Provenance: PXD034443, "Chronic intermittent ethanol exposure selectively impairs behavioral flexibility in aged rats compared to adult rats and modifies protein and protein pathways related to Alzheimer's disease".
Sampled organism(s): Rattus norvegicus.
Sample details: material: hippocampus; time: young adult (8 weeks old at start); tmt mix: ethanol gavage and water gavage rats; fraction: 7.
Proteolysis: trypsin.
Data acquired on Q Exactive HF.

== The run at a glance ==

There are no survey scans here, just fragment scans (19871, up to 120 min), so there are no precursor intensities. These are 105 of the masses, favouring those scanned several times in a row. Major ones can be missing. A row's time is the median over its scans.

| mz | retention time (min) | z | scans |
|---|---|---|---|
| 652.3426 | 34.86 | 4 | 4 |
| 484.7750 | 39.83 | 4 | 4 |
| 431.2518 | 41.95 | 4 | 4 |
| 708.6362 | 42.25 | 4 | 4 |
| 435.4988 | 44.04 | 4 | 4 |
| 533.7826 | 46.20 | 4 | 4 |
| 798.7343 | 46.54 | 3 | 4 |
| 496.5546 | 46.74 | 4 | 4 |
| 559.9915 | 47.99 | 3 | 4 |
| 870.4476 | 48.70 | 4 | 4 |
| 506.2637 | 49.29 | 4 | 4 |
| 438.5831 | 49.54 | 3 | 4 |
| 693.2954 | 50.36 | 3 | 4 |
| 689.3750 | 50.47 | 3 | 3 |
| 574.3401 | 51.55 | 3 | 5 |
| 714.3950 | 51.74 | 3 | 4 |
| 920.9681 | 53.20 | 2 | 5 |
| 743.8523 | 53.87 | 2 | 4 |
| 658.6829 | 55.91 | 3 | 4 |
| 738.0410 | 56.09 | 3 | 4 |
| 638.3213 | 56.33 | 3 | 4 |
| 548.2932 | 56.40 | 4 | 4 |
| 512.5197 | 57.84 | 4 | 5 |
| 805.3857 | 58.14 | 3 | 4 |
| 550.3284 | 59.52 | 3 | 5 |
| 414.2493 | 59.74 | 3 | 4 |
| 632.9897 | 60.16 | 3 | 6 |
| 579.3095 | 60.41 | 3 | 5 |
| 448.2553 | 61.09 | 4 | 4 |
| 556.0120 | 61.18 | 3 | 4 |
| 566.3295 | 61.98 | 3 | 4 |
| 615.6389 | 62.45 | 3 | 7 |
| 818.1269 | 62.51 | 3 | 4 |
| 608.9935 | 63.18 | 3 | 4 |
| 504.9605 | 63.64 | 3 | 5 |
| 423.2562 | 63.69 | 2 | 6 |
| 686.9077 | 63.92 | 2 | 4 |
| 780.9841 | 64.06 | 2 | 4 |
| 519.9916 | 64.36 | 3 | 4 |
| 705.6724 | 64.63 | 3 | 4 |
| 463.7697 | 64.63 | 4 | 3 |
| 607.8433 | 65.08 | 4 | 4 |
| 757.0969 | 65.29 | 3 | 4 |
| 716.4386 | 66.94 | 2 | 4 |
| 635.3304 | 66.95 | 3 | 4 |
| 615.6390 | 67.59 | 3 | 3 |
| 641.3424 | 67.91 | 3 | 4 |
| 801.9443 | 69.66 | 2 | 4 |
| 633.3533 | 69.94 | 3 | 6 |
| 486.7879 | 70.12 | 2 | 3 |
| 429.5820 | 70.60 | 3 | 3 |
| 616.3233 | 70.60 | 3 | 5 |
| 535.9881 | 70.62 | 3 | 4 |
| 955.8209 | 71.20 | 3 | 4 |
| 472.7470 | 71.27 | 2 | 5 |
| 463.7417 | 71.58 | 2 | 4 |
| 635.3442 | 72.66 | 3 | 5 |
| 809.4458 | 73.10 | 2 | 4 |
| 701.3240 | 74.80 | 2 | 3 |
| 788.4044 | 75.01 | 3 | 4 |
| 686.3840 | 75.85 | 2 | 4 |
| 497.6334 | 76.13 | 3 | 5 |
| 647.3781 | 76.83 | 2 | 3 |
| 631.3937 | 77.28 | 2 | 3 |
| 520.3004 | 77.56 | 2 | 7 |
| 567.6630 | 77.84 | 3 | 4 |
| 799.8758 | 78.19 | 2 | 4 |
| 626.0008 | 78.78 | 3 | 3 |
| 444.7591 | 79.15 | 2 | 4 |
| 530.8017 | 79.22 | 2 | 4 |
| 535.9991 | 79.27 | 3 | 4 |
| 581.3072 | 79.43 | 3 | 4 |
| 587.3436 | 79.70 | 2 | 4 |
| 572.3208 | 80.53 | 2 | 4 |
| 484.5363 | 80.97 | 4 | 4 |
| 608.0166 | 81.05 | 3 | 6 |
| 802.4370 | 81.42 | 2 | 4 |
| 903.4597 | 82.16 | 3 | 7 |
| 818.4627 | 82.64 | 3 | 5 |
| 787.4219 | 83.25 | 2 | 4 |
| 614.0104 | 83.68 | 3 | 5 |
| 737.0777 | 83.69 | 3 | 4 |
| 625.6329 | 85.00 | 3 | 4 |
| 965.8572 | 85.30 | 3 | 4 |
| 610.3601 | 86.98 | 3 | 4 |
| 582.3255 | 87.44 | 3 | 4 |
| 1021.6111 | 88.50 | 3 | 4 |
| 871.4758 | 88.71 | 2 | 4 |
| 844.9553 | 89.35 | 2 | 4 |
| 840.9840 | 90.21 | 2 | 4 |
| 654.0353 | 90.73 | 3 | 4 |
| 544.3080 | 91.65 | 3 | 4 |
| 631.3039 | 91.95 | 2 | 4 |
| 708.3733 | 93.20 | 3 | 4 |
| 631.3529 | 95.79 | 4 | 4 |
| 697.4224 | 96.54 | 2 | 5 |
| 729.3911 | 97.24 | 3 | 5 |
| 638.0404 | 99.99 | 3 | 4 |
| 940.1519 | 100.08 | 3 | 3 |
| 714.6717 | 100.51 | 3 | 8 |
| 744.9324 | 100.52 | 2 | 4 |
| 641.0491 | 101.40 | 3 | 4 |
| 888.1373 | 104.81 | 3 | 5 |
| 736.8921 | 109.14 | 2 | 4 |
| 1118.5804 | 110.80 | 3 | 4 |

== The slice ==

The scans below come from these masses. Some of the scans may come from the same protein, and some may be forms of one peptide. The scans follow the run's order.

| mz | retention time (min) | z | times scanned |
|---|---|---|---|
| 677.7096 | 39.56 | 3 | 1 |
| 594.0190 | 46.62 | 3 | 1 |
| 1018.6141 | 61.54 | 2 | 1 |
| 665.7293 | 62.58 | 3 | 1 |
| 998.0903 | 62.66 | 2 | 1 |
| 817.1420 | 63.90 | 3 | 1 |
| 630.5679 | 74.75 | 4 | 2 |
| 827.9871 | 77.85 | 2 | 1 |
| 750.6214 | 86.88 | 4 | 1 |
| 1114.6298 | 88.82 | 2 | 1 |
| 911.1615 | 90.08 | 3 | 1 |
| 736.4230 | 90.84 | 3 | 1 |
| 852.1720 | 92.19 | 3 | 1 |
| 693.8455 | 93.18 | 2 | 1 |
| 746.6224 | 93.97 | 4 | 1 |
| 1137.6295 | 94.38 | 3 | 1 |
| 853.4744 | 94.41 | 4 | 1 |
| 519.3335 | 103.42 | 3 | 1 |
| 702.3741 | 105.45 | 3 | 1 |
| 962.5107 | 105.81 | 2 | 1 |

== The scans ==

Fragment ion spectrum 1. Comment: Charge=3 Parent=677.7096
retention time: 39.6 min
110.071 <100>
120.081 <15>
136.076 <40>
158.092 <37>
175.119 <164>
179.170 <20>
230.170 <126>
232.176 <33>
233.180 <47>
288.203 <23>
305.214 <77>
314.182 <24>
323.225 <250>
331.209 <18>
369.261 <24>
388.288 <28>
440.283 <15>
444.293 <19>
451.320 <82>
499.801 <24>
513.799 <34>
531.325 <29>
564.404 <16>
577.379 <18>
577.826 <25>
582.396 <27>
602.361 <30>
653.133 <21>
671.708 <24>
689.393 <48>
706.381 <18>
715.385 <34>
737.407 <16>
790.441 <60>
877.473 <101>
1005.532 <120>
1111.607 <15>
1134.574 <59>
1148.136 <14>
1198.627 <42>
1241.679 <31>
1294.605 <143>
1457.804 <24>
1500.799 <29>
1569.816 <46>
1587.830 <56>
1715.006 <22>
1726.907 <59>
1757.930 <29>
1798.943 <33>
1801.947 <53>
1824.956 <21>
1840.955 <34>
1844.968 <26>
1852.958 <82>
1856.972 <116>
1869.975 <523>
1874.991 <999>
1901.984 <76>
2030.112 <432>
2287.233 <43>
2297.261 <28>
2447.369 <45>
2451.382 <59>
Proposed sequence: [TMTpro]-K[TMTpro]C[Carbamidomethyl]EQSTSASLGVR
Confidence in the match: confident
Protein: Inositol hexakisphosphate kinase 1 (Ip6k1, Q9ESM0)
Matched peaks:
* 175.119 = y1
* 1294.605 = y12
* 1005.532 = y10
* 877.473 = y9
* 305.214 = tag ion
* 790.441 = y8
* 1134.574 = y11
* 1587.830 = b9
* 689.393 = y7
* 1569.816 = b9-H2O
* 158.092 = y1-NH3
* 715.385 = b7++
* 513.799 = b3++
* 1241.679 = b5
* 602.361 = y6
* 1757.930 = b11
* 531.325 = y5
* 1500.799 = b8
* 577.826 = b4++
* 671.708 = precursor-H2O+++
* 369.261 = b1++
* 314.182 = y3-NH3
* 444.293 = y4
* 706.381 = b7-H2O++
* 331.209 = y3

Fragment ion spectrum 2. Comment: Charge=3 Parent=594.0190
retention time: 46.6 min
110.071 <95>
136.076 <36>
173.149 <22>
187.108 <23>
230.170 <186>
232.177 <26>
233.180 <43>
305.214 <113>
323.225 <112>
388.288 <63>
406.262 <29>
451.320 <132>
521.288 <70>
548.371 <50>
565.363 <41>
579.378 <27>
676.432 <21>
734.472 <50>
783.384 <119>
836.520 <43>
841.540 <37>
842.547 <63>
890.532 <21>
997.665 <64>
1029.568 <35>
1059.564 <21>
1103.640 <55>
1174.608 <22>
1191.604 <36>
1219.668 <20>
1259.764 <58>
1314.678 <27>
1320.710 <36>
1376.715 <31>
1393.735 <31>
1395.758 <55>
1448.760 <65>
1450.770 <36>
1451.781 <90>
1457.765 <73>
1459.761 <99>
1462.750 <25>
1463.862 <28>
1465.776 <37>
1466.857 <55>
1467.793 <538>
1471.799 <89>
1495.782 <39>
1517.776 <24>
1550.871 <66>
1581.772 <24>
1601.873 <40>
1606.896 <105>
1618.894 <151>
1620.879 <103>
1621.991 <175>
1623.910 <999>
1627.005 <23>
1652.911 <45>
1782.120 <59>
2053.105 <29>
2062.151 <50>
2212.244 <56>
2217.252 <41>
Proposed sequence: [TMTpro]-TDFDK[TMTpro]NK[TMTpro]
Confidence in the match: probable
Protein: Isocitrate dehydrogenase [NADP], mitochondrial (Idh2, P56574)
Matched peaks:
* 451.320 = y1
* 783.384 = b4
* 305.214 = tag ion
* 521.288 = b2
* 997.665 = y3
* 1259.764 = y5
* 565.363 = y2
* 406.262 = b1

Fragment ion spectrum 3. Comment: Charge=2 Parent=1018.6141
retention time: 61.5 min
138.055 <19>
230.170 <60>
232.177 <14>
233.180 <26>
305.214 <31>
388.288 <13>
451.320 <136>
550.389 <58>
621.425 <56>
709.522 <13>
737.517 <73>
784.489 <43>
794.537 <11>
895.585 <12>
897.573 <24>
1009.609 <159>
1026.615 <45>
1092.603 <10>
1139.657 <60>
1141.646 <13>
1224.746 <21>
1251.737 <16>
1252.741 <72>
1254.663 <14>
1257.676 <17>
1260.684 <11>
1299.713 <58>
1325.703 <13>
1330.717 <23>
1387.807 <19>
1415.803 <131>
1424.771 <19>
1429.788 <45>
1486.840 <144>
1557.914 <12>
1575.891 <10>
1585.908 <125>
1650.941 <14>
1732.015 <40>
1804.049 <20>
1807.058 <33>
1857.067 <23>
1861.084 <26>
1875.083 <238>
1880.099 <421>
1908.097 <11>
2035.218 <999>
Proposed sequence: [TMTpro]-K[TMTpro]GTDELYAVK[TMTpro]
Confidence in the match: confident
Protein: Protein kinase C beta type (Prkcb, P68403)
Matched peaks:
* 1009.609 = precursor-H2O++
* 1486.840 = b8
* 451.320 = y1
* 1415.803 = b7
* 1585.908 = b9
* 737.517 = b1
* 1252.741 = b6
* 1139.657 = b5
* 1299.713 = y9
* 550.389 = y2
* 621.425 = y3
* 1026.615 = y6
* 784.489 = y4
* 305.214 = tag ion
* 897.573 = y5
* 1224.746 = a6
* 1387.807 = a7
* 709.522 = a1
* 1141.646 = y7
* 1557.914 = a9
* 895.585 = b3
* 794.537 = b2

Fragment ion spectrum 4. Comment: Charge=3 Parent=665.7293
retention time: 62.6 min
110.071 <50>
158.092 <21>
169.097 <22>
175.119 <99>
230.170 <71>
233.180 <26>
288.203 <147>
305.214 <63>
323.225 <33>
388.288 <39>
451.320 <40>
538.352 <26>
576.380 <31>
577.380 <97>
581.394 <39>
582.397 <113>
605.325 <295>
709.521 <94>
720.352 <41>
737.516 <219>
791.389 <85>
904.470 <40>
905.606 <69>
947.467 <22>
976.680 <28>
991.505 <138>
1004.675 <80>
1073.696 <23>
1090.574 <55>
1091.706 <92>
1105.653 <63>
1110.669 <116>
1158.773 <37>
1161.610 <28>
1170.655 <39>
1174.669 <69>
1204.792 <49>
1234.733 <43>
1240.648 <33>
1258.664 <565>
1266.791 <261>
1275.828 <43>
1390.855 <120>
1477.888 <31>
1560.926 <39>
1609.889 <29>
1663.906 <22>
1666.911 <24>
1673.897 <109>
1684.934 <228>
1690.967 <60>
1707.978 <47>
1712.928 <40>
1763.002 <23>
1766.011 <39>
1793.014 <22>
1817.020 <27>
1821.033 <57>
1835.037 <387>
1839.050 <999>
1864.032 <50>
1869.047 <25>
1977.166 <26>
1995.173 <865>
Proposed sequence: [TMTpro]-K[TMTpro]PAVSIADSTELR
Confidence in the match: confident
Protein: Striatin interacting protein 2 (Strip2, A0A8I6G7M4)
Matched peaks:
* 1995.173 = precursor
* 1258.664 = y12
* 605.325 = y5
* 737.516 = b1
* 288.203 = y2
* 991.505 = y9
* 1390.855 = b8
* 175.119 = y1
* 709.521 = a1
* 1091.706 = b5
* 791.389 = y7
* 1004.675 = b4
* 905.606 = b3
* 305.214 = tag ion
* 1090.574 = y10
* 1204.792 = b6
* 1707.978 = b11
* 1275.828 = b7
* 720.352 = y6
* 904.470 = y8
* 1560.926 = b10-H2O
* 1240.648 = y12-H2O
* 1477.888 = b9
* 1161.610 = y11
* 976.680 = a4
* 1073.696 = b5-H2O
* 158.092 = y1-NH3

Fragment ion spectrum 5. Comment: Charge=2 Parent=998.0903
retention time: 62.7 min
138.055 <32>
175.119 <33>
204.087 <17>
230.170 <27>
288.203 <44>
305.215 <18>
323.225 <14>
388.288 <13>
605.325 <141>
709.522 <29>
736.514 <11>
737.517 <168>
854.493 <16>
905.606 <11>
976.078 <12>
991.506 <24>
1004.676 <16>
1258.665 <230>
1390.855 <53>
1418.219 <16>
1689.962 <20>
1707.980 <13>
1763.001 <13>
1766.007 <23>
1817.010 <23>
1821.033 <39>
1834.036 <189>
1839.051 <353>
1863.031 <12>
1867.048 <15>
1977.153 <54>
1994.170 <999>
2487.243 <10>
The same neutral mass as scan 4, at another charge and at about the same time. The peaks in common include scan 4's b4, b8, b11, y1, y2, y5, y9 and y12.
Proposed sequence: [TMTpro]-K[TMTpro]PAVSIADSTELR
Confidence in the match: confident
Protein: Striatin interacting protein 2 (Strip2, A0A8I6G7M4)
Matched peaks:
* 1258.665 = y12
* 737.517 = b1
* 605.325 = y5
* 1390.855 = b8
* 288.203 = y2
* 175.119 = y1
* 709.522 = a1
* 991.506 = y9
* 1689.962 = b11-H2O
* 305.215 = tag ion
* 1004.676 = b4
* 854.493 = b11++
* 1707.980 = b11
* 905.606 = b3

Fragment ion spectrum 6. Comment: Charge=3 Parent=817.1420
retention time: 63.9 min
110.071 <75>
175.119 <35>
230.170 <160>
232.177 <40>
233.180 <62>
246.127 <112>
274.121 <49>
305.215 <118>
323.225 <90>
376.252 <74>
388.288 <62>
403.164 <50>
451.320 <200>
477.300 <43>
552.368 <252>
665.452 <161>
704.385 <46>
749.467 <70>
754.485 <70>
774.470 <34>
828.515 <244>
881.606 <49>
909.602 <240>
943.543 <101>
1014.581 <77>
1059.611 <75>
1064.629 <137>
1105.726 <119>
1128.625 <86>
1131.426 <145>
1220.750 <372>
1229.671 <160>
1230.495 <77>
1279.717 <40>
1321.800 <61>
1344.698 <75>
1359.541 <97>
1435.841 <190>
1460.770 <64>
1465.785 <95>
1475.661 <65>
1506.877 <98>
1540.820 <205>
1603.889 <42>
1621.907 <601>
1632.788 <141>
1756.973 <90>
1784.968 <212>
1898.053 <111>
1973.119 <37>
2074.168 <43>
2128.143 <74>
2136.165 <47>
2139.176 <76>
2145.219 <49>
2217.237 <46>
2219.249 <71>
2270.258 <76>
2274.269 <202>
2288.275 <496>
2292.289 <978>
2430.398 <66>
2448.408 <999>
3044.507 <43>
Proposed sequence: [TMTpro]-ATK[TMTpro]PVDTNADYLTK[TMTpro]
Confidence in the match: confident
Protein: A-kinase anchor protein 11 (Akap11, Q62924)
Matched peaks:
* 1621.907 = b10
* 1220.750 = b6
* 552.368 = y2
* 828.515 = y4
* 909.602 = b3
* 1784.968 = b11
* 1540.820 = y11
* 451.320 = y1
* 1435.841 = b8
* 665.452 = y3
* 1229.671 = y8
* 1105.726 = b5
* 305.215 = tag ion
* 1898.053 = b12
* 943.543 = y5
* 1506.877 = b9
* 1756.973 = a11
* 1128.625 = y7
* 1014.581 = y6
* 1344.698 = y9
* 376.252 = b1
* 1321.800 = b7
* 881.606 = a3
* 2074.168 = y13
* 477.300 = b2
* 1603.889 = b10-H2O
* 1973.119 = y12

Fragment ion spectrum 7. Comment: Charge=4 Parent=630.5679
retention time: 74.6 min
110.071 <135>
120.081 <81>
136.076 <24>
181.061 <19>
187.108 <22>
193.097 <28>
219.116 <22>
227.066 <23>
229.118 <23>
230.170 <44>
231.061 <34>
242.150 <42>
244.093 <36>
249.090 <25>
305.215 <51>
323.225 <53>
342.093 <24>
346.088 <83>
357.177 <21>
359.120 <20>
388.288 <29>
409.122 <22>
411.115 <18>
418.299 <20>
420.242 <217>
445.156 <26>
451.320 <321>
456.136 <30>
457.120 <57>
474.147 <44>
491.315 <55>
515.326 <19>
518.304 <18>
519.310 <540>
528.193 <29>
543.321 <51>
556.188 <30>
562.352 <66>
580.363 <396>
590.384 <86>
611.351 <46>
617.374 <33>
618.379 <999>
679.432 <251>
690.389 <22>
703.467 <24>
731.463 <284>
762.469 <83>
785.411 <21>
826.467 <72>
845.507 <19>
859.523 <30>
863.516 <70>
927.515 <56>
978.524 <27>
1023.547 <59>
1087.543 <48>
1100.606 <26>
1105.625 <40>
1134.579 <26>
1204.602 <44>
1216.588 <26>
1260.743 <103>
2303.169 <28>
Proposed sequence: [TMTpro]-DVVIQDDDVEC[Carbamidomethyl]TM[Oxidation]VEK[TMTpro]
Confidence in the match: confident
Protein: Protein kinase C beta type (Prkcb, P68403) (or a close relative)
Matched peaks:
* 618.379 = b3
* 519.310 = b2
* 580.363 = y2
* 451.320 = y1
* 731.463 = b4
* 679.432 = y3
* 420.242 = b1
* 590.384 = a3
* 346.088 = int. DDD
* 762.469 = y4-CH4SO
* 826.467 = y4
* 863.516 = y5-CH4SO
* 562.352 = y2-H2O
* 1023.547 = y6-CH4SO
* 927.515 = y5
* 491.315 = a2
* 305.215 = tag ion
* 1087.543 = y6
* 1204.602 = b8
* 474.147 = int. QDDD
* 242.150 = int. IQ
* 244.093 = int. QD
* 231.061 = int. DD
* 859.523 = b5
* 1216.588 = y7
* 445.156 = int. DDDV
* 249.090 = int. TM[Oxidation]
* 703.467 = a4
* 229.118 = int. VE
* 409.122 = int. C[Carbamidomethyl]TM[Oxidation]
* 357.177 = int. IQD
* 359.120 = int. QDD

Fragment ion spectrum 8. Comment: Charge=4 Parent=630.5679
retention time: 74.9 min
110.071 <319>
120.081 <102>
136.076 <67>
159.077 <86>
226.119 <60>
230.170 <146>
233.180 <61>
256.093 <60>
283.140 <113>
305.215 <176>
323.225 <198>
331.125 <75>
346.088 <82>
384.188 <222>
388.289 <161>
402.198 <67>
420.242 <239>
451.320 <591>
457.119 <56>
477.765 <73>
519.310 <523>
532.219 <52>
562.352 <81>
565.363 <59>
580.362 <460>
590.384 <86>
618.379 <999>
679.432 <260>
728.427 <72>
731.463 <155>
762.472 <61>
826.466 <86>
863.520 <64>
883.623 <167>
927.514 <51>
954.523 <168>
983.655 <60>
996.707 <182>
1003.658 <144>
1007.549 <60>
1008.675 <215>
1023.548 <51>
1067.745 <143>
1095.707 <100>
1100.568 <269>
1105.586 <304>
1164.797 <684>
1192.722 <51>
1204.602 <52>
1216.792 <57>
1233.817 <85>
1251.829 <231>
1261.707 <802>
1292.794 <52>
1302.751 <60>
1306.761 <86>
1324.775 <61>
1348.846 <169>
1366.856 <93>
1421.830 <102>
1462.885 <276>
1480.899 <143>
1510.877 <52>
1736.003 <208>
The same precursor as scan 7 and at about the same time. Recurring here: that scan's b3, b4, b8, y1, y2, y3, y4 and y5.
Proposed sequence: [TMTpro]-DVVIQDDDVEC[Carbamidomethyl]TM[Oxidation]VEK[TMTpro]
Confidence in the match: confident
Protein: Protein kinase C beta type (Prkcb, P68403) (or a close relative)
Matched peaks:
* 618.379 = b3
* 451.320 = y1
* 519.310 = b2
* 580.362 = y2
* 679.432 = y3
* 420.242 = b1
* 305.215 = tag ion
* 731.463 = b4
* 826.466 = y4
* 590.384 = a3
* 346.088 = int. DDD
* 562.352 = y2-H2O
* 863.520 = y5-CH4SO
* 762.472 = y4-CH4SO
* 1204.602 = b8
* 1023.548 = y6-CH4SO
* 927.514 = y5

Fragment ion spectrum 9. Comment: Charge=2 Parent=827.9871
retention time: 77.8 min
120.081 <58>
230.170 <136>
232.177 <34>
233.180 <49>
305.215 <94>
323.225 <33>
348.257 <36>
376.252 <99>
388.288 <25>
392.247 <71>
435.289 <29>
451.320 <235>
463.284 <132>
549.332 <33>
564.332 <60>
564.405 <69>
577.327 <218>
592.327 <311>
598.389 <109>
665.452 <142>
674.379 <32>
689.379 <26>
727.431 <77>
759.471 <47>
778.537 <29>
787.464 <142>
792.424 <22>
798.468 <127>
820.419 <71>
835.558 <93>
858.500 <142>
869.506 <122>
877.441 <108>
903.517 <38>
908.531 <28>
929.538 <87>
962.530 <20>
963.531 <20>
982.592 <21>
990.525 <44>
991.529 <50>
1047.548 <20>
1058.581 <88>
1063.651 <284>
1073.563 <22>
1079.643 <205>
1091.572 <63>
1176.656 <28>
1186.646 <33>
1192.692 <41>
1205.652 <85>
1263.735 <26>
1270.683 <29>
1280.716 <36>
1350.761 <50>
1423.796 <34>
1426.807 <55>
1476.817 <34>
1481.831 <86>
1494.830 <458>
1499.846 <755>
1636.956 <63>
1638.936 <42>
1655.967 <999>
Proposed sequence: [TMTpro]-SAEPMGITLK[TMTpro]
Confidence in the match: confident
Protein: 55 kDa erythrocyte membrane protein (Mpp1, Q6F6B2)
Matched peaks:
* 592.327 = b3
* 1063.651 = y7
* 451.320 = y1
* 665.452 = y3
* 463.284 = b2
* 877.441 = b6
* 305.215 = tag ion
* 835.558 = y5
* 392.247 = b1
* 820.419 = b5
* 564.405 = y2
* 1091.572 = b8
* 564.332 = a3
* 991.529 = b7 M+1
* 990.525 = b7
* 1192.692 = y8
* 1186.646 = b9-H2O
* 778.537 = y4
* 435.289 = a2
* 689.379 = b4
* 1263.735 = y9
* 792.424 = a5
* 1073.563 = b8-H2O
* 963.531 = a7 M+1
* 962.530 = a7

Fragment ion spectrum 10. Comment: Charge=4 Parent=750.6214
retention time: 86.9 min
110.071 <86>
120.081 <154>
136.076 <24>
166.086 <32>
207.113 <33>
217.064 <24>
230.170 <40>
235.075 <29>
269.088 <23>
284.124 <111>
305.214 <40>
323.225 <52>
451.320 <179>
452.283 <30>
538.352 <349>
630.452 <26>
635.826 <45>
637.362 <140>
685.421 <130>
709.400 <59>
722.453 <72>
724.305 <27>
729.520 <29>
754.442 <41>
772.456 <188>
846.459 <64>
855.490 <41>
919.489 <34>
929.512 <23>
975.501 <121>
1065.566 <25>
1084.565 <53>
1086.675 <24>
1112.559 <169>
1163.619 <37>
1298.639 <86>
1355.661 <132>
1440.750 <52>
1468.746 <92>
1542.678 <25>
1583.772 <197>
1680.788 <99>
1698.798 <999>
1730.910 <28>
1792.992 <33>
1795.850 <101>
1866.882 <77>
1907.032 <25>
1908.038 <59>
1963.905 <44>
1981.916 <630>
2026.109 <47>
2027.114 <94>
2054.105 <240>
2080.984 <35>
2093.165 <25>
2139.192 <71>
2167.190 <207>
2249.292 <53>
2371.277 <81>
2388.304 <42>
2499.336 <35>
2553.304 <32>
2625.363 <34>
Proposed sequence: [TMTpro]-FWAHEHWGLDDPADVM[Oxidation]SFSK[TMTpro]
Confidence in the match: confident
Protein: 4-aminobutyrate aminotransferase, mitochondrial (Abat, P50554)
Matched peaks:
* 1698.798 = b11
* 1981.916 = b14
* 538.352 = y2
* 1583.772 = b10
* 772.456 = y4
* 451.320 = y1
* 1112.559 = b6
* 120.081 = imm(F)
* 1355.661 = b8
* 685.421 = y3
* 975.501 = b5
* 284.124 = int. DPA
* 1795.850 = b12
* 1680.788 = b11-H2O
* 1468.746 = b9
* 110.071 = imm(H)
* 1298.639 = b7
* 1866.882 = b13
* 846.459 = b4
* 709.400 = b3
* 1084.565 = a6
* 1440.750 = a9
* 1963.905 = b14-H2O
* 754.442 = y4-H2O
* 855.490 = y5-CH4SO
* 305.214 = tag ion
* 2080.984 = b15
* 919.489 = y5
* 452.283 = b1
* 235.075 = int. M[Oxidation]S
* 217.064 = int. M[Oxidation]S-H2O

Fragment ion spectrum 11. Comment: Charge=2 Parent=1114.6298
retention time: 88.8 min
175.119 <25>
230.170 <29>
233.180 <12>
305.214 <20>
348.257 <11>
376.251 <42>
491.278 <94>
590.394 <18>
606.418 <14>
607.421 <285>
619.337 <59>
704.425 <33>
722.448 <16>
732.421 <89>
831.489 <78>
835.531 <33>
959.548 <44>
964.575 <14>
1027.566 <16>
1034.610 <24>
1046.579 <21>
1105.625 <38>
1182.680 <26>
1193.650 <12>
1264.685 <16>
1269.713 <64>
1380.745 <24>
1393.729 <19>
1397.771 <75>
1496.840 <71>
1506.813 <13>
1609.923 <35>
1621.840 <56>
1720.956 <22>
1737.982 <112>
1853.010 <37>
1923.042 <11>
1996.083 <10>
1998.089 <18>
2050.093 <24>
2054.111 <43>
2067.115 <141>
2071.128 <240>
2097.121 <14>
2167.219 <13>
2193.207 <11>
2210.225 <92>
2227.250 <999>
Proposed sequence: [TMTpro]-ADQLVQSFAELDK[TMTpro]R
Confidence in the match: confident
Protein: Spectrin, beta, non-erythrocytic 4 (Sptbn4, A0A0G2K677)
Matched peaks:
* 607.421 = y2
* 1737.982 = y12
* 491.278 = b2
* 732.421 = b4
* 831.489 = b5
* 1397.771 = y9
* 1496.840 = y10
* 1269.713 = y8
* 619.337 = b3
* 1621.840 = b12
* 959.548 = b6
* 376.251 = b1
* 1105.625 = precursor-H2O++
* 1853.010 = y13
* 1609.923 = y11
* 835.531 = y4
* 704.425 = a4
* 1182.680 = y7
* 175.119 = y1
* 1380.745 = y9-NH3
* 1720.956 = y12-NH3
* 1046.579 = b7
* 305.214 = tag ion
* 1393.729 = b10
* 590.394 = y2-NH3
* 722.448 = y3
* 1264.685 = b9
* 1027.566 = b13++
* 964.575 = y5
* 1506.813 = b11
* 1193.650 = b8
* 348.257 = a1

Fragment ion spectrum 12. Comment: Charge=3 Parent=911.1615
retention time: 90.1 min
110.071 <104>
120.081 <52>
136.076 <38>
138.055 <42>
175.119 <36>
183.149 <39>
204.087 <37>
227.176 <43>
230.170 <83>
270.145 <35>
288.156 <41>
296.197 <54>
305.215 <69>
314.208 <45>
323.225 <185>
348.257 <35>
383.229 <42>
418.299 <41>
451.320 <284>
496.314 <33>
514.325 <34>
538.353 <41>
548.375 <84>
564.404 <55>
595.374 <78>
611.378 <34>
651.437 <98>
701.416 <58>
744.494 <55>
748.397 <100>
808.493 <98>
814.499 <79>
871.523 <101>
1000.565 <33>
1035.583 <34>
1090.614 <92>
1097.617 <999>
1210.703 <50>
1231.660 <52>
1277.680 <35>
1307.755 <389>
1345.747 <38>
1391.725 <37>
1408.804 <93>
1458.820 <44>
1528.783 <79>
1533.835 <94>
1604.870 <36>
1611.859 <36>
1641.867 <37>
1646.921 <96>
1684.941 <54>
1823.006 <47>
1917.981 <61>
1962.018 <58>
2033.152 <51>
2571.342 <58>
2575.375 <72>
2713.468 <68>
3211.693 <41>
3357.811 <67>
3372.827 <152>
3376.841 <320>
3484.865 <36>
Proposed sequence: [TMTpro]-QFQVIDNQNHLFELSYK[TMTpro]
Confidence in the match: confident
Protein: Rap guanine nucleotide exchange factor like 1 (Rapgefl1, A0A8J8XFA0)
Matched peaks:
* 451.320 = y1
* 110.071 = imm(H)
* 1090.614 = y6
* 1528.783 = b10
* 814.499 = y4
* 305.215 = tag ion
* 1917.981 = b13
* 701.416 = y3
* 120.081 = imm(F)
* 136.076 = imm(Y)
* 1391.725 = b9
* 1641.867 = b11
* 1277.680 = b8
* 1035.583 = b6

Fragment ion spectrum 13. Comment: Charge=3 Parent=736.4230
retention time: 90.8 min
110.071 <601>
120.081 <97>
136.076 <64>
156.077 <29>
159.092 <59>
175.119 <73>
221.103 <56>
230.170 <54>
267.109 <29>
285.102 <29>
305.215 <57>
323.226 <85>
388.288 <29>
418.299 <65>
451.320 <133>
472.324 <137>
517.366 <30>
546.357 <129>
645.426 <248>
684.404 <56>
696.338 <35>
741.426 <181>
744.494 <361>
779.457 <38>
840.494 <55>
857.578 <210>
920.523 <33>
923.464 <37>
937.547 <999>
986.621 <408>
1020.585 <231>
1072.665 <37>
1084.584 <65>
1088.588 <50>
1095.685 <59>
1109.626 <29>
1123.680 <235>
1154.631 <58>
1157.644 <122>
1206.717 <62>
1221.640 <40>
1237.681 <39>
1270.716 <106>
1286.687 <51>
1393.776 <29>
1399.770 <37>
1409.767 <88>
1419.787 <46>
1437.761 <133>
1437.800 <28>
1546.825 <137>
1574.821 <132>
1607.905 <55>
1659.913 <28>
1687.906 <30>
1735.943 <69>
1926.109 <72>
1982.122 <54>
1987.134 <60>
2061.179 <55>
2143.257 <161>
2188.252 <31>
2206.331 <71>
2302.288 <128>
Proposed sequence: [TMTpro]-LQVVLEHM[Oxidation]PVGPDAILR
Confidence in the match: confident
Protein: Large proline-rich protein BAG6 (Bag6, Q6MG49)
Matched peaks:
* 937.547 = y9
* 110.071 = imm(H)
* 986.621 = b6
* 744.494 = b4
* 645.426 = b3
* 1123.680 = b7
* 1020.585 = y10-CH4SO
* 857.578 = b5
* 741.426 = y7
* 472.324 = y4
* 546.357 = b2
* 1157.644 = y11-CH4SO
* 1270.716 = b8
* 175.119 = y1
* 1735.943 = b13
* 1084.584 = y10
* 418.299 = b1
* 1206.717 = b8-CH4SO
* 1095.685 = a7
* 305.215 = tag ion
* 684.404 = y6
* 840.494 = y8
* 1286.687 = y12-CH4SO
* 1221.640 = y11
* 1399.770 = y13-CH4SO
* 920.523 = y9-NH3
* 285.102 = int. HM[Oxidation]
* 267.109 = int. EH

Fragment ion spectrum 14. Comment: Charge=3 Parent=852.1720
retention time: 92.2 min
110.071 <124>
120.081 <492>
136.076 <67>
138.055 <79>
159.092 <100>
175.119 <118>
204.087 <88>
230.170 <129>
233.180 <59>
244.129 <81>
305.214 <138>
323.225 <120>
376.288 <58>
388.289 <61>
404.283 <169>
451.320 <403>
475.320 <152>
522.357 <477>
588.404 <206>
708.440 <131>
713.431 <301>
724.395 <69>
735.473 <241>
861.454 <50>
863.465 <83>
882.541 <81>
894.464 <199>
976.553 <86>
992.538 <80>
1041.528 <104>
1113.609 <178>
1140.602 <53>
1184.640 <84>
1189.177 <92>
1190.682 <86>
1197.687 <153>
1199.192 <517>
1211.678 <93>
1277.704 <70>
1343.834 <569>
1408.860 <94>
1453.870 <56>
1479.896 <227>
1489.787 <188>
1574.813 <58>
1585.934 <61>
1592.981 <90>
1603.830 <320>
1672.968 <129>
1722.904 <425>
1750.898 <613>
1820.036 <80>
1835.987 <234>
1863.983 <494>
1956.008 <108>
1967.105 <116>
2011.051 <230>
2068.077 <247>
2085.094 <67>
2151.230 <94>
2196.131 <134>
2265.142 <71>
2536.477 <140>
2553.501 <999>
Proposed sequence: [TMTpro]-VAIFFSNQPTK[TMTpro]PSLQLR
Confidence in the match: confident
Protein: Collagen alpha-3(VI) chain (Col6a3, A0A8I6AHL9)
Matched peaks:
* 1343.834 = y9
* 120.081 = imm(F)
* 713.431 = y6
* 735.473 = b4
* 588.404 = b3
* 404.283 = b1
* 475.320 = b2
* 305.214 = tag ion
* 1672.968 = y12
* 175.119 = y1
* 1967.105 = y14
* 2151.230 = y16
* 1211.678 = b8
* 882.541 = b5
* 1820.036 = y13
* 1585.934 = y11
* 376.288 = a1
* 1453.870 = y10-H2O
Likely also present: [TMTpro]-SGAFGHLFRPDNFIFGQSGAGNNWAK[TMTpro], 4+, precursor 851.69. Ions: y1 451.320, y2 522.357, y3 708.440, b5 724.395, b6 861.454, b9 1277.704, b11 1489.787, b12 1603.830, b13 1750.898, b14 1863.983, b15 2011.051, b16 2068.077, b17 2196.131

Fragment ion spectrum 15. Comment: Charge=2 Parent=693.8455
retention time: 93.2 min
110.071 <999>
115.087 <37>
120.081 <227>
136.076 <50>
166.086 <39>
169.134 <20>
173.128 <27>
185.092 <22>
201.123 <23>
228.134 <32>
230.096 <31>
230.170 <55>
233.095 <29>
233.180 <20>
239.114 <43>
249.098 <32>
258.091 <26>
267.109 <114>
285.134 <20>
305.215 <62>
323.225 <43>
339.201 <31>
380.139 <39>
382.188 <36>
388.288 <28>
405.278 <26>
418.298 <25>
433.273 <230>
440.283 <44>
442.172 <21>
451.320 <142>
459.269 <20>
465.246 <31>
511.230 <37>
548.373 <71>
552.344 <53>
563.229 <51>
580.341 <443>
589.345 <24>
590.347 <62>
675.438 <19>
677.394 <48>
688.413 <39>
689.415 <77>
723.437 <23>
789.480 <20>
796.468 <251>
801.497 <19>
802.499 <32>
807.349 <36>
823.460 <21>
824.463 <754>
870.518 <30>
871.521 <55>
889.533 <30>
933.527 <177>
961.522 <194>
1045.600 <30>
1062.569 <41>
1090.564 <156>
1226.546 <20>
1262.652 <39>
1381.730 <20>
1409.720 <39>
Proposed sequence: [TMTpro]-QFPFHEMF
Confidence in the match: confident
Protein: TBC1 domain family, member 10b (Predicted) (Tbc1d10b, A6I9M3)
Matched peaks:
* 110.071 = imm(H)
* 824.463 = b4
* 580.341 = b2
* 796.468 = a4
* 433.273 = b1
* 120.081 = imm(F)
* 961.522 = b5
* 933.527 = a5
* 1090.564 = b6
* 267.109 = int. HE
* 305.215 = tag ion
* 552.344 = a2
* 563.229 = y4
* 677.394 = b3
* 239.114 = int. HE-CO
* 1062.569 = a6
* 166.086 = y1
* 511.230 = int. PFHE
* 807.349 = y6
* 382.188 = int. PFH
* 249.098 = int. HE-H2O
* 405.278 = a1
* 285.134 = int. FH

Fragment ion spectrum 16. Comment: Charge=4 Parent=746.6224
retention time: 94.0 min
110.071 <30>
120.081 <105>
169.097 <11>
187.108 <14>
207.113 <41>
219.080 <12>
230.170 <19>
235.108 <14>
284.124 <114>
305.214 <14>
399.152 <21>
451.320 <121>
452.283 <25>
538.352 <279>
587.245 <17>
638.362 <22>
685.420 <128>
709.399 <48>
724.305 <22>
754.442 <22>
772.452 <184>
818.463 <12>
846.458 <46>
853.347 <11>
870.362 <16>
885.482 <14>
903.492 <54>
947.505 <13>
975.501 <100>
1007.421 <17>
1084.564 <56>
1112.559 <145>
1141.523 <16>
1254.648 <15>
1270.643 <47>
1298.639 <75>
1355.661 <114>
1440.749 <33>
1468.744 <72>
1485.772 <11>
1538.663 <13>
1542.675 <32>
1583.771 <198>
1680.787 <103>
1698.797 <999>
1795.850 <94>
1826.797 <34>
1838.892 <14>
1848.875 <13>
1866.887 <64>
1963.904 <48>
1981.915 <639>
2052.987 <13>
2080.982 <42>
Against scan 10, this peptide measures about 16.00 Da lighter. The peaks in common include that scan's b12, b13, b14, b15, y1, y2, y3 and y4. Shifted by that mass: scan 10's y5 to 903.492.
Proposed sequence: [TMTpro]-FWAHEHWGLDDPADVMSFSK[TMTpro]
Confidence in the match: confident
Protein: 4-aminobutyrate aminotransferase, mitochondrial (Abat, P50554)
Matched peaks:
* 1698.797 = b11
* 1981.915 = b14
* 538.352 = y2
* 1583.771 = b10
* 772.452 = y4
* 1112.559 = b6
* 685.420 = y3
* 451.320 = y1
* 1355.661 = b8
* 284.124 = int. DPA
* 120.081 = imm(F)
* 1680.787 = b11-H2O
* 975.501 = b5
* 1795.850 = b12
* 1298.639 = b7
* 1468.744 = b9
* 1866.887 = b13
* 1084.564 = a6
* 903.492 = y5
* 709.399 = b3
* 1963.904 = b14-H2O
* 1270.643 = a7
* 846.458 = b4
* 2080.982 = b15
* 207.113 = int. SF-CO
* 1440.749 = a9
* 110.071 = imm(H)
* 452.283 = b1
* 754.442 = y4-H2O
* 638.362 = b2
* 399.152 = int. DDPA
* 1838.892 = a13
* 305.214 = tag ion
* 235.108 = int. SF
* 885.482 = y5-H2O
* 2052.987 = a15
* 947.505 = a5
* 1848.875 = b13-H2O
* 818.463 = a4
* 219.080 = int. MS
* 169.097 = int. PA

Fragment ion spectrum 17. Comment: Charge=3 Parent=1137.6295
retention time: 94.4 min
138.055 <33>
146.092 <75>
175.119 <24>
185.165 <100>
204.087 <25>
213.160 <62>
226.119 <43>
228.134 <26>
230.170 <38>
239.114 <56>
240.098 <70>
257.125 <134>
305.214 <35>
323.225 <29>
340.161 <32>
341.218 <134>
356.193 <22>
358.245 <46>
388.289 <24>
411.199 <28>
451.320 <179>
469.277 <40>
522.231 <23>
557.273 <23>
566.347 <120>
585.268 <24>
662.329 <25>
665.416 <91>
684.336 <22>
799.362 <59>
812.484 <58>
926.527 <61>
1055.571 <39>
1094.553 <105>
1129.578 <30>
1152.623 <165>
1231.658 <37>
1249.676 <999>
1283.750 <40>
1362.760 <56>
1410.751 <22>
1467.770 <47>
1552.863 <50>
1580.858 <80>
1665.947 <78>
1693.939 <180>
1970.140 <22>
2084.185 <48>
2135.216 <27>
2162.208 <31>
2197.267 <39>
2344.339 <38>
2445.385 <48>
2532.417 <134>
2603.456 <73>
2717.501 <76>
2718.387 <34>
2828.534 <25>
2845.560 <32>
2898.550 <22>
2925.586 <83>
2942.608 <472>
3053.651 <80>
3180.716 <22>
Proposed sequence: LVQQPQNASTFINRPALGILPPENFVDK[TMTpro]
Confidence in the match: confident
Protein: 4-aminobutyrate aminotransferase, mitochondrial (Abat, P50554)
Matched peaks:
* 1249.676 = y8
* 2942.608 = y24
* 451.320 = y1
* 1152.623 = y7
* 2532.417 = y20
* 341.218 = b3
* 257.125 = int. QQ
* 566.347 = y2
* 185.165 = a2
* 665.416 = y3
* 2925.586 = y24-NH3
* 3053.651 = y25-NH3
* 2717.501 = y22
* 2603.456 = y21
* 213.160 = b2
* 926.527 = y5
* 812.484 = y4
* 1362.760 = y9
* 2445.385 = y19
* 2084.185 = y16
* 226.119 = int. QP
* 469.277 = b4
* 2197.267 = y17
* 1055.571 = y6
* 2344.339 = y18
* 1231.658 = y8-H2O
* 305.214 = tag ion
* 340.161 = int. PQN
* 2845.560 = b26
* 2162.208 = b20
* 411.199 = int. PQNA
* 228.134 = int. VQ
* 2828.534 = b26-NH3
* 585.268 = int. PPENF
* 1970.140 = y15
* 684.336 = int. PPENFV
* 356.193 = int. VQQ
* 3180.716 = y26-H2O

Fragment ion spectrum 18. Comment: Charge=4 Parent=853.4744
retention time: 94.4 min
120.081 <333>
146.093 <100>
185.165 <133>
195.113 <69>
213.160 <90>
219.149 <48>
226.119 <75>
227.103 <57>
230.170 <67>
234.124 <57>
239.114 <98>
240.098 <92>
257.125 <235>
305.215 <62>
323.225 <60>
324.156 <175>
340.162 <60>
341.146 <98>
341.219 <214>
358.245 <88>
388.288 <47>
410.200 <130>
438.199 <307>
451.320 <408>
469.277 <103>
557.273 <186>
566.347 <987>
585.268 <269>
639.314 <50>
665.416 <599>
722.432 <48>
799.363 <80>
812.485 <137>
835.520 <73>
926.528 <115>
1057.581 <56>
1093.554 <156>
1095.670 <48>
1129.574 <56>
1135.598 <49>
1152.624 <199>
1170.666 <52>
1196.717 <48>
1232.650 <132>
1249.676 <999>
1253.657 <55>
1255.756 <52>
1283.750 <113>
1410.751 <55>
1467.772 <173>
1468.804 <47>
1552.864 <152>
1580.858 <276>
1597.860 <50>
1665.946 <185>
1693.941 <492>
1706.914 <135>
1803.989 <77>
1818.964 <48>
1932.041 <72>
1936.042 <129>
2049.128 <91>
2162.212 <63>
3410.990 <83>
The same neutral mass as scan 17, in a different charge state and at about the same time. Recurring here: that scan's b20, y1, y2, y3, y4, y5, y7 and y8.
Proposed sequence: LVQQPQNASTFINRPALGILPPENFVDK[TMTpro]
Confidence in the match: probable
Protein: 4-aminobutyrate aminotransferase, mitochondrial (Abat, P50554)
Matched peaks:
* 1249.676 = y8
* 566.347 = y2
* 665.416 = y3
* 451.320 = y1
* 120.081 = imm(F)
* 438.199 = int. PPEN
* 585.268 = int. PPENF
* 257.125 = int. QQ
* 341.219 = b3
* 1152.624 = y7
* 324.156 = int. PPE
* 812.485 = y4
* 185.165 = a2
* 1232.650 = y8-NH3
* 1936.042 = b18
* 926.528 = y5
* 469.277 = b4
* 341.146 = int. PEN
* 2049.128 = b19
* 213.160 = b2
* 226.119 = int. QP
* 195.113 = int. PP
* 2162.212 = b20
* 305.215 = tag ion
* 340.162 = int. PQN
* 227.103 = int. PE
* 1597.860 = b14
* 1135.598 = y7-NH3

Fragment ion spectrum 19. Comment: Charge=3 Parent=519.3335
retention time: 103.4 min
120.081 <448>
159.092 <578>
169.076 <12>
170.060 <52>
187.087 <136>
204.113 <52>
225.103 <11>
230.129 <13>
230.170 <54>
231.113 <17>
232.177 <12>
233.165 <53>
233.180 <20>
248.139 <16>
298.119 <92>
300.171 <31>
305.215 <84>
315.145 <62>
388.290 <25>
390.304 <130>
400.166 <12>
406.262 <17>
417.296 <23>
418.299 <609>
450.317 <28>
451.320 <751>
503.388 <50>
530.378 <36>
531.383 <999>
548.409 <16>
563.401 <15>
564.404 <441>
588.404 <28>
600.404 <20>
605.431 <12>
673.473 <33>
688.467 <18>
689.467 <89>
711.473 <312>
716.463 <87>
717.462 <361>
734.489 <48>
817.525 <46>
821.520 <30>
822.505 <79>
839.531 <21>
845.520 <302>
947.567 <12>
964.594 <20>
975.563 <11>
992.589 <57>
Proposed sequence: [TMTpro]-IIWQFIK[TMTpro]
Confidence in the match: confident
Protein: Isocitrate dehydrogenase [NADP], mitochondrial (Idh2, P56574)
Matched peaks:
* 531.383 = b2
* 451.320 = y1
* 418.299 = b1
* 159.092 = imm(W)
* 120.081 = imm(F)
* 564.404 = y2
* 717.462 = b3
* 711.473 = y3
* 845.520 = b4
* 390.304 = a1
* 689.467 = a3
* 305.215 = tag ion
* 822.505 = y4-NH3
* 315.145 = int. WQ
* 992.589 = b5
* 503.388 = a2
* 817.525 = a4
* 300.171 = int. IW
* 821.520 = y4-H2O
* 839.531 = y4
* 964.594 = a5
* 975.563 = b5-NH3

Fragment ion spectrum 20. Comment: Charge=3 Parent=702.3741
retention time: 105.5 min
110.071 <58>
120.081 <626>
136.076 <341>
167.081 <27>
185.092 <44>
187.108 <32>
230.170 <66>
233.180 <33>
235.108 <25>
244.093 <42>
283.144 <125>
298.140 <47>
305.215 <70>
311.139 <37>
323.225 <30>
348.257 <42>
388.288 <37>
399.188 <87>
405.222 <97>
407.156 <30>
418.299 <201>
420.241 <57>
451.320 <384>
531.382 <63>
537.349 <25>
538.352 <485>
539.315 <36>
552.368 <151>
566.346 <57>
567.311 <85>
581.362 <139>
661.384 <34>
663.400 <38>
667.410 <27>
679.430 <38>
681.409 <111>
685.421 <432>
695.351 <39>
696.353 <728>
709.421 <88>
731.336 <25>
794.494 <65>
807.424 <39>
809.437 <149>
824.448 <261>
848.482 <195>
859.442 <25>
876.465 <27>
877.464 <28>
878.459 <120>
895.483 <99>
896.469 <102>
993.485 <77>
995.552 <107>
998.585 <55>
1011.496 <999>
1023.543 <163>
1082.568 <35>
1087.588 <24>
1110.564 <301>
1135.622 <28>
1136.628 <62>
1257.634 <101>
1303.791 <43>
Proposed sequence: [TMTpro]-DFELSDVFYFSK[TMTpro]
Confidence in the match: confident
Protein: Glycerol-3-phosphate acyltransferase 3 (Gpat3, Q4V8J4)
Matched peaks:
* 1011.496 = b6
* 696.353 = b3
* 120.081 = imm(F)
* 538.352 = y2
* 685.421 = y3
* 451.320 = y1
* 136.076 = imm(Y)
* 1110.564 = b7
* 848.482 = y4
* 809.437 = b4
* 283.144 = int. FY-CO
* 878.459 = b5-H2O
* 995.552 = y5
* 896.469 = b5
* 1257.634 = b8
* 567.311 = b2
* 993.485 = b6-H2O
* 305.215 = tag ion
* 420.241 = b1
* 311.139 = int. FY
* 539.315 = a2
* 1082.568 = a7
* 667.410 = y3-H2O
* 235.108 = int. FS

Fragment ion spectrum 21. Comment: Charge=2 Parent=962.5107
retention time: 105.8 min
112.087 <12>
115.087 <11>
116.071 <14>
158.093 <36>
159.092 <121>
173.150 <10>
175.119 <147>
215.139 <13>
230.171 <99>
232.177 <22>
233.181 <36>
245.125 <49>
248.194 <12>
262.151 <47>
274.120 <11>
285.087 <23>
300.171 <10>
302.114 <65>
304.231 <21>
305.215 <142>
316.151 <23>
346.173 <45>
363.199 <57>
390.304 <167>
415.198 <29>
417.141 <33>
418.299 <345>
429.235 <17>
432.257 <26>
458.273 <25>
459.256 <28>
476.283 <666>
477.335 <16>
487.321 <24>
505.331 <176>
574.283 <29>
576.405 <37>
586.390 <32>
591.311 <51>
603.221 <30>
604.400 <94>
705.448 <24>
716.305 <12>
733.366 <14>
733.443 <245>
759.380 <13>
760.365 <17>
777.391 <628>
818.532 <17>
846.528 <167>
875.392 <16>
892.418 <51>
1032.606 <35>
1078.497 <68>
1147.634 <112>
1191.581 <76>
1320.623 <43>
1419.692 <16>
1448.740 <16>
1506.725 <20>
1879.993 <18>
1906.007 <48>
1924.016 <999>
Proposed sequence: [TMTpro]-LSVEIWDWDLTSR
Confidence in the match: confident
Protein: Protein kinase C beta type (Prkcb, P68403)
Matched peaks:
* 1924.016 = precursor
* 476.283 = y4
* 777.391 = y6
* 418.299 = b1
* 733.443 = b4
* 505.331 = b2
* 846.528 = b5
* 390.304 = a1
* 175.119 = y1
* 305.215 = tag ion
* 159.092 = imm(W)
* 1147.634 = b7
* 604.400 = b3
* 1191.581 = y9
* 1078.497 = y8
* 302.114 = int. WD
* 363.199 = y3
* 892.418 = y7
* 591.311 = y5
* 245.125 = y2-NH3
* 262.151 = y2
* 346.173 = y3-NH3
* 1320.623 = y10
* 576.405 = a3
* 158.093 = y1-NH3
* 1032.606 = b6
* 417.141 = int. DWD
* 586.390 = b3-H2O
* 603.221 = int. WDWD
* 574.283 = y5-NH3
* 415.198 = int. IWD
* 459.256 = y4-NH3
* 458.273 = y4-H2O
* 705.448 = a4
* 487.321 = b2-H2O
* 316.151 = int. SVE
* 1506.725 = y12
* 760.365 = y6-NH3
* 818.532 = a5
* 429.235 = int. SVEI
* 477.335 = a2
* 1419.692 = y11
* 875.392 = y7-NH3
* 1448.740 = b9
* 759.380 = y6-H2O
* 215.139 = int. LT
* 112.087 = imm(R-NH3)
* 274.120 = int. WD-CO
* 300.171 = int. IW

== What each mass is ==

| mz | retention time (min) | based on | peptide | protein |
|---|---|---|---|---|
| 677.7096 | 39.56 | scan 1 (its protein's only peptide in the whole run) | [TMTpro]-K[TMTpro]C[Carbamidomethyl]EQSTSASLGVR | Ip6k1 (rests on one peptide) |
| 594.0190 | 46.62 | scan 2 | [TMTpro]-TDFDK[TMTpro]NK[TMTpro] | Idh2 |
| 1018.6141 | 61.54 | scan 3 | [TMTpro]-K[TMTpro]GTDELYAVK[TMTpro] | Prkcb |
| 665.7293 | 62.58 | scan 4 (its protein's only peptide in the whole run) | [TMTpro]-K[TMTpro]PAVSIADSTELR | Strip2 (rests on one peptide) |
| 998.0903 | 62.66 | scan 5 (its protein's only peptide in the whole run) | [TMTpro]-K[TMTpro]PAVSIADSTELR | Strip2 (rests on one peptide) |
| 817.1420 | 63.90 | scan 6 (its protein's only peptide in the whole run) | [TMTpro]-ATK[TMTpro]PVDTNADYLTK[TMTpro] | Akap11 (rests on one peptide) |
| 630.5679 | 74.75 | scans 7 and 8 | [TMTpro]-DVVIQDDDVEC[Carbamidomethyl]TM[Oxidation]VEK[TMTpro] | Prkcb (or a close relative) |
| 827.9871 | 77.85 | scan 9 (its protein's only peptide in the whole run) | [TMTpro]-SAEPMGITLK[TMTpro] | Mpp1 (rests on one peptide) |
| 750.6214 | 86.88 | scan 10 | [TMTpro]-FWAHEHWGLDDPADVM[Oxidation]SFSK[TMTpro] | Abat |
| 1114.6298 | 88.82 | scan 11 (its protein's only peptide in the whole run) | [TMTpro]-ADQLVQSFAELDK[TMTpro]R | Sptbn4 (rests on one peptide) |
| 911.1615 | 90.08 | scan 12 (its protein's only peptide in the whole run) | [TMTpro]-QFQVIDNQNHLFELSYK[TMTpro] | Rapgefl1 (rests on one peptide) |
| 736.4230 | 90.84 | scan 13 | [TMTpro]-LQVVLEHM[Oxidation]PVGPDAILR | Bag6 |
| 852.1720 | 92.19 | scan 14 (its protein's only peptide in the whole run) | [TMTpro]-VAIFFSNQPTK[TMTpro]PSLQLR | Col6a3 (rests on one peptide) |
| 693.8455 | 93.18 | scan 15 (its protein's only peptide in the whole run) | [TMTpro]-QFPFHEMF | Tbc1d10b (rests on one peptide) |
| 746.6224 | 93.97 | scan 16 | [TMTpro]-FWAHEHWGLDDPADVMSFSK[TMTpro] | Abat |
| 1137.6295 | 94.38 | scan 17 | LVQQPQNASTFINRPALGILPPENFVDK[TMTpro] | Abat |
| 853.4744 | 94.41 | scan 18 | LVQQPQNASTFINRPALGILPPENFVDK[TMTpro] | Abat |
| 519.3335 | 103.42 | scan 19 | [TMTpro]-IIWQFIK[TMTpro] | Idh2 |
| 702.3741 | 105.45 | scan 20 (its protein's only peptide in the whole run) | [TMTpro]-DFELSDVFYFSK[TMTpro] | Gpat3 (rests on one peptide) |
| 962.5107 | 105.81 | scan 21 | [TMTpro]-LSVEIWDWDLTSR | Prkcb |

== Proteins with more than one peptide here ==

- Scans 2 and 19: 2 peptides of Isocitrate dehydrogenase [NADP], mitochondrial (Idh2, P56574). These scans cover residues 61-67 and 276-282 of its 452 residues.
- Scans 3, 7, 8 and 21: 3 peptides of Protein kinase C beta type (Prkcb, P68403). These scans cover residues 240-252, 362-371 and 376-391 of its 671 residues. 1 of the peptides could also come from a close relative.
- Scans 10, 16, 17 and 18: 2 peptides of 4-aminobutyrate aminotransferase, mitochondrial (Abat, P50554). These scans cover residues 115-142 and 338-357 of its 500 residues.